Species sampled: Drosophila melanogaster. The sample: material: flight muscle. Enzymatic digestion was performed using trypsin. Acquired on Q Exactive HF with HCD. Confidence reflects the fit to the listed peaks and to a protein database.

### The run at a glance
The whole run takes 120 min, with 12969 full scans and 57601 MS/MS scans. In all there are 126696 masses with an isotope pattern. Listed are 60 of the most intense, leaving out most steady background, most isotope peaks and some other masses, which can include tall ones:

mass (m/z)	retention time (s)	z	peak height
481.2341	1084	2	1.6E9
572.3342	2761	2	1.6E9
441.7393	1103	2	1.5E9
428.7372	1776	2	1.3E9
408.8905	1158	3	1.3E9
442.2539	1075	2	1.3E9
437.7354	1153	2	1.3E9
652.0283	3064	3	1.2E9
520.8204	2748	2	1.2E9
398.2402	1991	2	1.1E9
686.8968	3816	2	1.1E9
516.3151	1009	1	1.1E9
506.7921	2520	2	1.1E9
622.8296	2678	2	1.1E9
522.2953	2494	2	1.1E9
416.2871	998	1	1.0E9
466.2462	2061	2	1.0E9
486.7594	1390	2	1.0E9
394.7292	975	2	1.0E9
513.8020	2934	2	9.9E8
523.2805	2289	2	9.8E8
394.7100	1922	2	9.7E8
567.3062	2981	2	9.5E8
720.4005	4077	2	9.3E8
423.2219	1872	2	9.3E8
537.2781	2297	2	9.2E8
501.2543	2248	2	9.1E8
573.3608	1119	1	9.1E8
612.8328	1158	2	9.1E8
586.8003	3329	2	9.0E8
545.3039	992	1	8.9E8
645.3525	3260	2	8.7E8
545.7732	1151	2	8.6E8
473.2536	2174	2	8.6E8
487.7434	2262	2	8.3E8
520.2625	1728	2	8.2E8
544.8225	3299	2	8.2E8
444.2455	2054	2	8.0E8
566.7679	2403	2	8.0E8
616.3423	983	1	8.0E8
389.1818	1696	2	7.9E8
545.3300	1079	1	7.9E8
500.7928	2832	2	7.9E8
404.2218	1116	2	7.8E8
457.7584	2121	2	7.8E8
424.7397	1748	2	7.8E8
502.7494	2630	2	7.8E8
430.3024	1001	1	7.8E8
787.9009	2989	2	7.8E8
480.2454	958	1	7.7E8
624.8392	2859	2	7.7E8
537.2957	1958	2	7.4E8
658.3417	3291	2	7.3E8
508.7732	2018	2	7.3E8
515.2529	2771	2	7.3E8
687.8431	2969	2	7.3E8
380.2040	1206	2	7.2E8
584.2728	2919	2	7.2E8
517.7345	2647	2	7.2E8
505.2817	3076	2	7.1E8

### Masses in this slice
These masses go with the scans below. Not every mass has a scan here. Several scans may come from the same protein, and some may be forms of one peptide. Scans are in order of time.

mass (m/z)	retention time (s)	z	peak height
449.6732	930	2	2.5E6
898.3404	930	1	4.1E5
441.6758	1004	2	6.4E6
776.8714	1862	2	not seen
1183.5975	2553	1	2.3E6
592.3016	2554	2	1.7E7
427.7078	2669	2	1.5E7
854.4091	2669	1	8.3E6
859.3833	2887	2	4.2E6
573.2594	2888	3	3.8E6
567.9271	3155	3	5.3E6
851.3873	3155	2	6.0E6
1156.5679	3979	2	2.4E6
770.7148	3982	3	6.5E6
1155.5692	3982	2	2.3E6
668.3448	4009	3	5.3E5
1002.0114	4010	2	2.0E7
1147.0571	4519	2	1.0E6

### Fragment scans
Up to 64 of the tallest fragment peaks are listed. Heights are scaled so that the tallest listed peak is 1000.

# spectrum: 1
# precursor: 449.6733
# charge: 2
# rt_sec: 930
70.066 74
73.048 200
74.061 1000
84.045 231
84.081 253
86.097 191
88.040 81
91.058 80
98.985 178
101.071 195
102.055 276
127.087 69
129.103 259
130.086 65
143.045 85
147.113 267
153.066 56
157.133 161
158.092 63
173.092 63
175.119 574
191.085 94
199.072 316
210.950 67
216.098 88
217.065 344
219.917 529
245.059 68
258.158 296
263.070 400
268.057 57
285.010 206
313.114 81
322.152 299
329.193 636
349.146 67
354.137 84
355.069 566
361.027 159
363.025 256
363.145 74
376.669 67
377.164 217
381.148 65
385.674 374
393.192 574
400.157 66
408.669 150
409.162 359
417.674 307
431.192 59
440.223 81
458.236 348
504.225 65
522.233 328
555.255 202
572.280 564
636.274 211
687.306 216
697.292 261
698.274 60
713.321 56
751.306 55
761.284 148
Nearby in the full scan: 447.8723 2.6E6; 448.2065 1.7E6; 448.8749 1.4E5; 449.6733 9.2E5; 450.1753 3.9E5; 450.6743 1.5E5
Annotated peaks:
175.12 → y1 +R
322.15 → y2 +M[Oxidation]
393.19 → y3 +A
522.23 → y4 +E
636.27 → y5 +N
751.31 → y6 +D
263.07 → b2 +M[Oxidation]D
158.09 → y1-NH3
258.16 → y2-CH4SO
329.19 → y3-CH4SO
458.24 → y4-CH4SO
504.23 → y4-H2O
572.28 → y5-CH4SO
687.31 → y6-CH4SO
199.07 → b2-CH4SO
245.06 → b2-H2O
313.11 → b3-CH4SO
417.67 → p-CH4SO++
84.05 → Imm-E-H2O
88.04 → Imm-D
102.06 → Imm-E
Sequence: M[Oxidation]DNEAM[Oxidation]R
Confidence: near certain
Protein: Bent, isoform I (bt, L0MN91)

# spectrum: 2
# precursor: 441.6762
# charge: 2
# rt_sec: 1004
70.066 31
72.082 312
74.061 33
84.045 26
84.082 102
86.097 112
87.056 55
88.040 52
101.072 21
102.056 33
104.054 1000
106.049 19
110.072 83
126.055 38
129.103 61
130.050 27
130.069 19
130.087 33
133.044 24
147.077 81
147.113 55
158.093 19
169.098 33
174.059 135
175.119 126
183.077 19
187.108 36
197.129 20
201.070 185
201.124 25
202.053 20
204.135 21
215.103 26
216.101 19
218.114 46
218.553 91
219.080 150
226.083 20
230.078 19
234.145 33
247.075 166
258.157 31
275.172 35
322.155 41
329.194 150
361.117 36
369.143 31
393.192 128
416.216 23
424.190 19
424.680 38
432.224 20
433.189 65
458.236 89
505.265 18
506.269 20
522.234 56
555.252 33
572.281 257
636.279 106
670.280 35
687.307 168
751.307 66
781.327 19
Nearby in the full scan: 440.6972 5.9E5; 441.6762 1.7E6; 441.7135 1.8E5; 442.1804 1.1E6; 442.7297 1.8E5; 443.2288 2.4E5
Against scan 1, the neutral mass is about 15.99 Da lighter. Recurring here: scan 1's y1, y2, y3, y4, y5 and y6. Moved by the same mass: that scan's b2 to 247.08.
Annotated peaks:
175.12 → y1 +R
322.16 → y2 +M[Oxidation]
393.19 → y3 +A
522.23 → y4 +E
636.28 → y5 +N
751.31 → y6 +D
247.08 → b2 +MD
361.12 → b3 +N
158.09 → y1-NH3
258.16 → y2-CH4SO
329.19 → y3-CH4SO
458.24 → y4-CH4SO
572.28 → y5-CH4SO
687.31 → y6-CH4SO
219.08 → a2
84.05 → Imm-E-H2O
87.06 → Imm-N
88.04 → Imm-D
102.06 → Imm-E
104.05 → Imm-M
Sequence: MDNEAM[Oxidation]R
Confidence: near certain
Protein: Bent, isoform I (bt, L0MN91)

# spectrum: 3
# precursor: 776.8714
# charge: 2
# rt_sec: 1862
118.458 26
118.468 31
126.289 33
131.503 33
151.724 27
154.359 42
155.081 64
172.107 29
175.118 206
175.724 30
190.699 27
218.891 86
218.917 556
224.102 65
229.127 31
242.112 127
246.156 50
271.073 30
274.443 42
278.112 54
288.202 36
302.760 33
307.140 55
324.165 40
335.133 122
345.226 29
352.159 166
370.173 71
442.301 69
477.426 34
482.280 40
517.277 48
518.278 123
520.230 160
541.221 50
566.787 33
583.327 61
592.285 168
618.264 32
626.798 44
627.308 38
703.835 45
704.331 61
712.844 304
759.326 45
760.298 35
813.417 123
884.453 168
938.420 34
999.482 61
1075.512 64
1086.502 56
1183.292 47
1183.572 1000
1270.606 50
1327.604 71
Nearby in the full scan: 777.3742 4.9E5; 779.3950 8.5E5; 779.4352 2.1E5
Annotated peaks:
175.12 → y1 +R
246.16 → y2 +A
345.23 → y3 +V
482.28 → y4 +H
583.33 → y5 +T
813.42 → y7 +TE
884.45 → y8 +A
999.48 → y9 +D
1086.50 → y10 +S
1183.57 → y11 +P
592.29 → y11++
1270.61 → y12 +S
1327.60 → y13 +G
712.84 → y14++ +P
370.17 → b5
229.13 → y2-NH3
626.80 → y12-H2O++
703.84 → y14-H2O++
704.33 → y14-NH3++
352.16 → b5-H2O
155.08 → int(GP)
224.10 → int(PGS-H2O)
242.11 → int(PGS)
541.22 → int(PGSPSD)
Sequence: AGPGSPSDATETHVAR
Confidence: near certain
Protein: Bent, isoform I (bt, L0MN91)

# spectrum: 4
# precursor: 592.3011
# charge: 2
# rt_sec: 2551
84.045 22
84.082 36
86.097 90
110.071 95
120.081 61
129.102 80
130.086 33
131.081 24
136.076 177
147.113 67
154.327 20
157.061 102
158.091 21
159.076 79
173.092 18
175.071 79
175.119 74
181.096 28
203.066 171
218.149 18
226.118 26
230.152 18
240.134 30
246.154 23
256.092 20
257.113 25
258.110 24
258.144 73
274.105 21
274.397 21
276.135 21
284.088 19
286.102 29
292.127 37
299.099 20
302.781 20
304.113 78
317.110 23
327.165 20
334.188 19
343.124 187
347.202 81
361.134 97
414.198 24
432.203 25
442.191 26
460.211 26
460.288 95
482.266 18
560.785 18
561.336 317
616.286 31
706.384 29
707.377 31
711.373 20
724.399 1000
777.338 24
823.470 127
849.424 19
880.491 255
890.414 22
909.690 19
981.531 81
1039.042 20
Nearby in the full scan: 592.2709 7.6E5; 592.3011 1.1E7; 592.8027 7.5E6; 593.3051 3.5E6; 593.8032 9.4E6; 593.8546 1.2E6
Annotated peaks:
175.12 → y1 +R
246.15 → y2 +A
347.20 → y3 +T
460.29 → y4 +L
561.34 → y5 +T
724.40 → y6 +Y
823.47 → y7 +V
880.49 → y8 +G
981.53 → y9 +T
203.07 → b2 +SD
304.11 → b3 +T
361.13 → b4 +G
460.21 → b5 +V
158.09 → y1-NH3
706.38 → y6-H2O
707.38 → y6-NH3
482.27 → y9-H2O++
286.10 → b3-H2O
343.12 → b4-H2O
442.19 → b5-H2O
175.07 → a2
131.08 → int(TG-CO)
159.08 → int(TG)
173.09 → int(TA)
240.13 → int(TGV-H2O)
256.09 → int(DTG-H2O)
258.14 → int(TGV)
274.11 → int(DTG)
86.10 → Imm-L/I
136.08 → Imm-Y
Sequence: SDTGVYTLTAR
Confidence: near certain
Protein: Bent, isoform I (bt, L0MN91)

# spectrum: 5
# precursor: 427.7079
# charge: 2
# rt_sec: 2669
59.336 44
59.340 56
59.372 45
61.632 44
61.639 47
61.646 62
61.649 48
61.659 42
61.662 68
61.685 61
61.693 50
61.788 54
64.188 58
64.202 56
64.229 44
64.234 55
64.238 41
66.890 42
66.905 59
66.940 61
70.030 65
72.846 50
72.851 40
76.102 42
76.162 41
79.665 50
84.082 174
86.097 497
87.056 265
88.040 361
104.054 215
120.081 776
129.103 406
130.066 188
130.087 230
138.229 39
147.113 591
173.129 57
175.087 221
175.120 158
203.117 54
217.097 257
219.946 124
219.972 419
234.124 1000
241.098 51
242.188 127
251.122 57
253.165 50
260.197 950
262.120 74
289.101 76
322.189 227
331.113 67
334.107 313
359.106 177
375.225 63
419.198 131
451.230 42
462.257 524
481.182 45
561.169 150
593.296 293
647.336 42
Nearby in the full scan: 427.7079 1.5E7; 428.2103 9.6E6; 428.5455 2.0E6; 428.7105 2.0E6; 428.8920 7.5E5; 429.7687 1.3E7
Annotated peaks:
147.11 → y1 +K
260.20 → y2 +I
375.23 → y3 +D
462.26 → y4 +S
593.30 → y5 +M
262.12 → b2 +NF
129.10 → y1-H2O
130.09 → y1-NH3
242.19 → y2-H2O
87.06 → a1
234.12 → a2
419.20 → p-NH3++
334.11 → int(MSD)
84.08 → Imm-K-NH3
86.10 → Imm-L/I
88.04 → Imm-D
104.05 → Imm-M
120.08 → Imm-F
Sequence: NFMSDIK
Confidence: near certain
Protein: Bent, isoform I (bt, L0MN91)

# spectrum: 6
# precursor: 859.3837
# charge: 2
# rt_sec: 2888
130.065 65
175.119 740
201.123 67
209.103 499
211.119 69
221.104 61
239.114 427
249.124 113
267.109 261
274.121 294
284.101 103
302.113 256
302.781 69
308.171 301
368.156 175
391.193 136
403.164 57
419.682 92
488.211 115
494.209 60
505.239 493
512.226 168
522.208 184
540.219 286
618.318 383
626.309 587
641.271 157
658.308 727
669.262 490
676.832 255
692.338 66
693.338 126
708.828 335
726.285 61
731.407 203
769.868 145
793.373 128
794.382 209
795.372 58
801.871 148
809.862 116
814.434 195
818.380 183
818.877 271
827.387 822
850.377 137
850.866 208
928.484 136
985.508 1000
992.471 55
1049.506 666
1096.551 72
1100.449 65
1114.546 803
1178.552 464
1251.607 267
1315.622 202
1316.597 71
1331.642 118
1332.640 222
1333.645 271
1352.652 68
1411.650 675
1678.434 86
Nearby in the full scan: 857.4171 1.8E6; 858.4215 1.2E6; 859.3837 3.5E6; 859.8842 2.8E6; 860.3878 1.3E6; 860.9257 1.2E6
Annotated peaks:
175.12 → y1 +R
391.19 → y3 +TD
505.24 → y4 +N
618.32 → y5 +I
731.41 → y6 +I
992.47 → y8 +NM[Oxidation]
1049.51 → y9 +G
1178.55 → y10 +E
1315.62 → y11 +H
658.31 → y11++
708.83 → y12++ +T
801.87 → y13++ +W
302.11 → b2 +DW
403.16 → b3 +T
540.22 → b4 +H
669.26 → b5 +E
726.29 → b6 +G
1100.45 → b9 +NM[Oxidation]I
488.21 → y4-NH3
928.48 → y8-CH4SO
985.51 → y9-CH4SO
1114.55 → y10-CH4SO
1251.61 → y11-CH4SO
626.31 → y11-CH4SO++
1352.65 → y12-CH4SO
676.83 → y12-CH4SO++
769.87 → y13-CH4SO++
284.10 → b2-H2O
522.21 → b4-H2O
274.12 → a2
512.23 → a4
641.27 → a5
827.39 → p-CH4SO++
850.38 → p-H2O++
850.87 → p-NH3++
211.12 → int(TH-CO)
221.10 → int(TH-H2O)
239.11 → int(TH)
267.11 → int(HE)
368.16 → int(THE)
Sequence: DWTHEGNM[Oxidation]IINTDR
Confidence: near certain
Protein: Bent, isoform I (bt, L0MN91)

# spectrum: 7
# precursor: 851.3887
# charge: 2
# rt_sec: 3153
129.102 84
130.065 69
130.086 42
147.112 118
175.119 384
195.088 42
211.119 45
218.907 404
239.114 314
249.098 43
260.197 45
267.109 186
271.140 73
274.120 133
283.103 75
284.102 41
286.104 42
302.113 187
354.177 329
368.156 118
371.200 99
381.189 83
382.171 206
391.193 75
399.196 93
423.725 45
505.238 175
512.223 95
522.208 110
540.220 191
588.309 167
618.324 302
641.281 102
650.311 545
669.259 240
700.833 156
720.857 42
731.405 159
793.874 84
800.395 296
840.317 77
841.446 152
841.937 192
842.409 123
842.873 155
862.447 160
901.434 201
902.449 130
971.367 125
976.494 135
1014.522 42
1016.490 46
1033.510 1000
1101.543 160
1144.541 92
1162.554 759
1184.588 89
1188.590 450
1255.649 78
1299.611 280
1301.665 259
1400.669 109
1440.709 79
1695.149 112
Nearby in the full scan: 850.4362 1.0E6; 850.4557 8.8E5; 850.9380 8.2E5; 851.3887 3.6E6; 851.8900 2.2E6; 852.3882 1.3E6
Compared with scan 6, the neutral mass is about 15.99 Da lighter. Recurring here: scan 6's b2, b4, b5, y1, y3, y4, y5 and y6. Moved by the same mass, divided by the ion's charge: that scan's y8 to 976.49, y9 to 1033.51, y10 to 1162.55, y11 to 1299.61, y11++ to 650.31.
Annotated peaks:
175.12 → y1 +R
391.19 → y3 +TD
505.24 → y4 +N
618.32 → y5 +I
731.41 → y6 +I
862.45 → y7 +M
976.49 → y8 +N
1033.51 → y9 +G
1162.55 → y10 +E
1299.61 → y11 +H
650.31 → y11++
1400.67 → y12 +T
700.83 → y12++
793.87 → y13++ +W
302.11 → b2 +DW
540.22 → b4 +TH
669.26 → b5 +E
971.37 → b8 +GNM
1016.49 → y9-NH3
1144.54 → y10-H2O
284.10 → b2-H2O
522.21 → b4-H2O
274.12 → a2
512.22 → a4
842.87 → p-NH3++
211.12 → int(TH-CO)
239.11 → int(TH)
249.10 → int(HE-H2O)
267.11 → int(HE)
368.16 → int(THE)
Sequence: DWTHEGNMIINTDR
Confidence: near certain
Protein: Bent, isoform I (bt, L0MN91)
Likely co-fragmented peptide: QGGGVISSITPDENLGR [z=2] - b5 399.20, y5 588.31, y7 800.40, y8 901.43, y9 1014.52, y11 1188.59, y12 1301.67

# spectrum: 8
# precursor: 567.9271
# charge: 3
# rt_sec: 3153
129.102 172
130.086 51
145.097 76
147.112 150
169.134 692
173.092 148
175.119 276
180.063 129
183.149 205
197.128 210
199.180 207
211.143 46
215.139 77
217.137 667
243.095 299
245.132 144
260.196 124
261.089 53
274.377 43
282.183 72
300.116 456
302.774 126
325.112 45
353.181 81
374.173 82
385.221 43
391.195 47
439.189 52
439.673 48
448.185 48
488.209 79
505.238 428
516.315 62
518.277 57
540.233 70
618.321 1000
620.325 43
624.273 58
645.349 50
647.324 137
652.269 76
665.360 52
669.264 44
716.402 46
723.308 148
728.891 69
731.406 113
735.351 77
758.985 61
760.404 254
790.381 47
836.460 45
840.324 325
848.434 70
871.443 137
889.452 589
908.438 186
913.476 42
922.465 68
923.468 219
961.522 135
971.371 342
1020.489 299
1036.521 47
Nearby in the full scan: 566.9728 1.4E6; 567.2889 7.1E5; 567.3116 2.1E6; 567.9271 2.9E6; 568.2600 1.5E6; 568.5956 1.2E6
The same neutral mass as scan 7, at another charge and at about the same time. Shared peaks include scan 7's b5, b8, y1, y3, y4, y5 and y6.
Annotated peaks:
175.12 → y1 +R
391.20 → y3 +TD
505.24 → y4 +N
618.32 → y5 +I
731.41 → y6 +I
669.26 → b5
840.32 → b7 +GN
971.37 → b8 +M
488.21 → y4-NH3
Sequence: DWTHEGNMIINTDR
Confidence: near certain
Protein: Bent, isoform I (bt, L0MN91)
Likely co-fragmented peptide: IMELEEELK [z=2] - y1 147.11, b2 245.13, y2 260.20, b3 374.17, y5 647.32, y7 889.45, y8 1020.49

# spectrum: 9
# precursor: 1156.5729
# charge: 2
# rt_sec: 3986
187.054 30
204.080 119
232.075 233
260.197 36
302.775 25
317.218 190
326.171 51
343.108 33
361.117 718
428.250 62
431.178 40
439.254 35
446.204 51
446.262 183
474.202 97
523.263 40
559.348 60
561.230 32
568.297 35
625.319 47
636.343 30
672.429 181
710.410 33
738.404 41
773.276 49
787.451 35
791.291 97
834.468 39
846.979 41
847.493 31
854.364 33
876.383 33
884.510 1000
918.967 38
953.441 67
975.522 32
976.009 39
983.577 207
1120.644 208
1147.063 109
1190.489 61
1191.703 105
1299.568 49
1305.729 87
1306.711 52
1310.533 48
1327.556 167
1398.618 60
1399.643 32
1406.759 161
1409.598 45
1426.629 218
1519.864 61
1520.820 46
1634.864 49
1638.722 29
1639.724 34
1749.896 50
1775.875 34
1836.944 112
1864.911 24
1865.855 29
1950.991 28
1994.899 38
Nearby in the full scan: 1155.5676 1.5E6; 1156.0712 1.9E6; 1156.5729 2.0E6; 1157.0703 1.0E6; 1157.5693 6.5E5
Annotated peaks:
260.20 → y2 +LK
317.22 → y3 +G
446.26 → y4 +E
559.35 → y5 +I
672.43 → y6 +L
787.45 → y7 +D
884.51 → y8 +P
983.58 → y9 +V
1120.64 → y10 +H
1305.73 → y12 +NA
1406.76 → y13 +T
1519.86 → y14 +I
1634.86 → y15 +D
1749.90 → y16 +D
1836.94 → y17 +S
918.97 → y17++
975.52 → y18++ +I
232.08 → b2 +C[Carbamidomethyl]A
361.12 → b3 +E
474.20 → b4 +I
561.23 → b5 +S
791.29 → b7 +DD
1190.49 → b11
1327.56 → b12 +H
1426.63 → b13 +V
1638.72 → b15 +PD
876.38 → b16++ +L
1864.91 → b17 +I
428.25 → y4-H2O
343.11 → b3-H2O
773.28 → b7-H2O
1310.53 → b12-NH3
1409.60 → b13-NH3
204.08 → a2
446.20 → a4
1299.57 → a12
1147.06 → p-NH3++
326.17 → int(PDL)
431.18 → int(ISDD)
439.25 → int(PDLI)
568.30 → int(PDLIE)
625.32 → int(PDLIEG)
1639.72 → b15 iso1
Sequence: C[Carbamidomethyl]AEISDDITNAHVPDLIEGLK picked at isotope +2
Confidence: near certain
Protein: Bent, isoform I (bt, L0MN91)

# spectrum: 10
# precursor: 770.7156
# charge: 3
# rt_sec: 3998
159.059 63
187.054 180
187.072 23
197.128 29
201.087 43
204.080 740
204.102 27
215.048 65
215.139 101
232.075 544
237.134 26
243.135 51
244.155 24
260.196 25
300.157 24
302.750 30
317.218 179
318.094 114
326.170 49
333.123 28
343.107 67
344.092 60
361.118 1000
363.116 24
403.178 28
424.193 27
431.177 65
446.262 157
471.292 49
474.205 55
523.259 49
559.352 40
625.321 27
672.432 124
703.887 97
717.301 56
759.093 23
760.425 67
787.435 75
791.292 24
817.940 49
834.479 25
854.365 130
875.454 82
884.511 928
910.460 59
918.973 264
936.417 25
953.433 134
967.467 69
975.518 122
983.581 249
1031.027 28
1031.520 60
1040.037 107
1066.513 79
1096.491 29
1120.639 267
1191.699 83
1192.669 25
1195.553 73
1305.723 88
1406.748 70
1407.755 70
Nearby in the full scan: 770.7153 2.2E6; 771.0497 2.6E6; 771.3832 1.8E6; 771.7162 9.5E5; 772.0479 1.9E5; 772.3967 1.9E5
Annotated peaks:
260.20 → y2 +LK
317.22 → y3 +G
446.26 → y4 +E
559.35 → y5 +I
672.43 → y6 +L
884.51 → y8 +PD
983.58 → y9 +V
1120.64 → y10 +H
1305.72 → y12 +NA
1406.75 → y13 +T
703.89 → y13++
760.43 → y14++ +I
817.94 → y15++ +D
875.45 → y16++ +D
918.97 → y17++ +S
975.52 → y18++ +I
1040.04 → y19++ +E
232.08 → b2 +C[Carbamidomethyl]A
361.12 → b3 +E
474.21 → b4 +I
791.29 → b7 +SDD
910.46 → y17-NH3++
1031.03 → y19-H2O++
1031.52 → y19-NH3++
343.11 → b3-H2O
204.08 → a2
333.12 → a3
187.07 → int(EG)
197.13 → int(VP)
201.09 → int(AE)
215.14 → int(IT)
237.13 → int(HV)
243.14 → int(EI)
300.16 → int(IEG)
318.09 → int(SDD)
326.17 → int(PDL)
424.19 → int(TNAH)
431.18 → int(ISDD)
625.32 → int(PDLIEG)
1407.76 → y13 iso1
Sequence: C[Carbamidomethyl]AEISDDITNAHVPDLIEGLK
Confidence: near certain
Protein: Bent, isoform I (bt, L0MN91)

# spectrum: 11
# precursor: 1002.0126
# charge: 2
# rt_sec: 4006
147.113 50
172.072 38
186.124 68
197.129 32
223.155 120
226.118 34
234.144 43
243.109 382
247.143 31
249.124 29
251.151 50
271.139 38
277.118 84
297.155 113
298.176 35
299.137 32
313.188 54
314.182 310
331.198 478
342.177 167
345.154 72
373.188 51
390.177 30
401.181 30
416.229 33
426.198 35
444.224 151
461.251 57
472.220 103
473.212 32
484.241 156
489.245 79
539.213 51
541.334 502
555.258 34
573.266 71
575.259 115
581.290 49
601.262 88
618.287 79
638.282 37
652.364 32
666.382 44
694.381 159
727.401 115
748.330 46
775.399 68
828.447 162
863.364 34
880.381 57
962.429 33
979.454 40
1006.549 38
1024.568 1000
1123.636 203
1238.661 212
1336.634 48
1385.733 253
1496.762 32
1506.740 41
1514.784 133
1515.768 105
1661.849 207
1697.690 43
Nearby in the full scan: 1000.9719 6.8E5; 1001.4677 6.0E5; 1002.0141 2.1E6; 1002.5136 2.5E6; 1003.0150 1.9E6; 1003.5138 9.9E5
Annotated peaks:
147.11 → y1 +K
234.14 → y2 +S
331.20 → y3 +P
541.33 → y5 +PL
727.40 → y7 +GE
828.45 → y8 +T
1024.57 → y10 +PV
1123.64 → y11 +V
1238.66 → y12 +D
1385.73 → y13 +F
1514.78 → y14 +E
1661.85 → y15 +F
243.11 → b3 +AGN
342.18 → b4 +V
489.25 → b5 +F
618.29 → b6 +E
880.38 → b8 +FD
979.45 → b9 +V
313.19 → y3-H2O
652.36 → y6-H2O
1006.55 → y10-H2O
1496.76 → y14-H2O
472.22 → b5-NH3
601.26 → b6-NH3
748.33 → b7-NH3
863.36 → b8-NH3
962.43 → b9-NH3
314.18 → a4
461.25 → a5
172.07 → int(GN)
197.13 → int(VP)
247.14 → int(VF)
249.12 → int(FE-CO)
271.14 → int(GNV)
277.12 → int(FE)
298.18 → int(PVT)
484.24 → int(PVTGE)
539.21 → int(FEFD)
581.29 → int(PVTGEP)
Sequence: AGNVFEFDVPVTGEPLPSK
Confidence: near certain
Protein: Bent, isoform I (bt, L0MN91)

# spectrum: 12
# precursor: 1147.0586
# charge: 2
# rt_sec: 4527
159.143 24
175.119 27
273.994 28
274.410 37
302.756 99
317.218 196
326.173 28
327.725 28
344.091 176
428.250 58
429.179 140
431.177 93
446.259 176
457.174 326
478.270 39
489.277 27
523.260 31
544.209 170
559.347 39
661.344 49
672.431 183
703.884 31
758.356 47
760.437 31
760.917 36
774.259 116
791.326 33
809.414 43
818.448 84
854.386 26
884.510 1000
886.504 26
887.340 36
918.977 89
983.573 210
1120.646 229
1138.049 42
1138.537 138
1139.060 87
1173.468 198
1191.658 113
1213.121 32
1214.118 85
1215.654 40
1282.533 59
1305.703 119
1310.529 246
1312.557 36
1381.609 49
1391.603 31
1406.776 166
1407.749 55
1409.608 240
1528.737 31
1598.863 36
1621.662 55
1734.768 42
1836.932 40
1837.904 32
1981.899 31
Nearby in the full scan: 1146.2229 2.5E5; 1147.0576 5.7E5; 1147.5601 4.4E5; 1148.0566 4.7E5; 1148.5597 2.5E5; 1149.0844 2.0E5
Against scan 10, the neutral mass is about 17.02 Da lighter. Recurring here: that scan's y8, y9, y10, y12, y13, y13++, y14++ and y17++. Moved by the same mass: that scan's b3 to 344.09, b4 to 457.17, b7 to 774.26.
Annotated peaks:
317.22 → y3 +GLK
446.26 → y4 +E
559.35 → y5 +I
672.43 → y6 +L
884.51 → y8 +PD
983.57 → y9 +V
1120.65 → y10 +H
1191.66 → y11 +A
1305.70 → y12 +N
1406.78 → y13 +T
703.88 → y13++
760.44 → y14++ +I
1836.93 → y17 +SDD
918.98 → y17++
344.09 → b3 +C[Pyro-carbamidomethyl]AE
457.17 → b4 +I
544.21 → b5 +S
774.26 → b7 +DD
887.34 → b8 +I
1173.47 → b11 +TNA
1310.53 → b12 +H
1409.61 → b13 +V
1621.66 → b15 +PD
1734.77 → b16 +L
428.25 → y4-H2O
809.41 → y15-NH3++
1391.60 → b13-H2O
429.18 → a4
1282.53 → a12
1381.61 → a13
1138.05 → p-H2O++
1138.54 → p-NH3++
326.17 → int(PDL)
431.18 → int(ISDD)
Sequence: C[Pyro-carbamidomethyl]AEISDDITNAHVPDLIEGLK
Confidence: likely
Protein: Bent, isoform I (bt, L0MN91), if the peptide is right

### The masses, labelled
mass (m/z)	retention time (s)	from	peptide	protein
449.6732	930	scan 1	M[Oxidation]DNEAM[Oxidation]R	Bent, isoform I (L0MN91)
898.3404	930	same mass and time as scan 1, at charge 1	M[Oxidation]DNEAM[Oxidation]R	Bent, isoform I (L0MN91)
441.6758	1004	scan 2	MDNEAM[Oxidation]R	Bent, isoform I (L0MN91)
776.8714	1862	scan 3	AGPGSPSDATETHVAR	Bent, isoform I (L0MN91)
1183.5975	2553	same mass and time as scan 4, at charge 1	SDTGVYTLTAR	Bent, isoform I (L0MN91)
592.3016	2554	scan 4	SDTGVYTLTAR	Bent, isoform I (L0MN91)
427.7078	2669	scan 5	NFMSDIK	Bent, isoform I (L0MN91)
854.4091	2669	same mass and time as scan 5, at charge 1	NFMSDIK	Bent, isoform I (L0MN91)
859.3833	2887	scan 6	DWTHEGNM[Oxidation]IINTDR	Bent, isoform I (L0MN91)
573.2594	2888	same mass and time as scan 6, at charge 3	DWTHEGNM[Oxidation]IINTDR	Bent, isoform I (L0MN91)
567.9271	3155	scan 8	DWTHEGNMIINTDR	Bent, isoform I (L0MN91)
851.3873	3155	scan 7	DWTHEGNMIINTDR	Bent, isoform I (L0MN91)
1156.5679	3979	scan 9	C[Carbamidomethyl]AEISDDITNAHVPDLIEGLK picked at isotope +2	Bent, isoform I (L0MN91)
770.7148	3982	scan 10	C[Carbamidomethyl]AEISDDITNAHVPDLIEGLK	Bent, isoform I (L0MN91)
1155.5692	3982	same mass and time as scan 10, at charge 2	C[Carbamidomethyl]AEISDDITNAHVPDLIEGLK	Bent, isoform I (L0MN91)
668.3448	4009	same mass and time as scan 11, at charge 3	AGNVFEFDVPVTGEPLPSK	Bent, isoform I (L0MN91)
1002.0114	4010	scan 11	AGNVFEFDVPVTGEPLPSK	Bent, isoform I (L0MN91)
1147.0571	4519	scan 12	C[Pyro-carbamidomethyl]AEISDDITNAHVPDLIEGLK (uncertain)	Bent, isoform I (L0MN91), if the peptide is right

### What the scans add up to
- Scans 1, 2, 3, 4, 5, 6, 7, 8, 9, 10 and 11: 7 peptides of Bent, isoform I (bt, L0MN91). These scans cover residues 5157-5177, 5188-5203, 5214-5220, 5223-5255, 5275-5285 and 5343-5349 of its 8866 residues. Scan 12 may belong here too.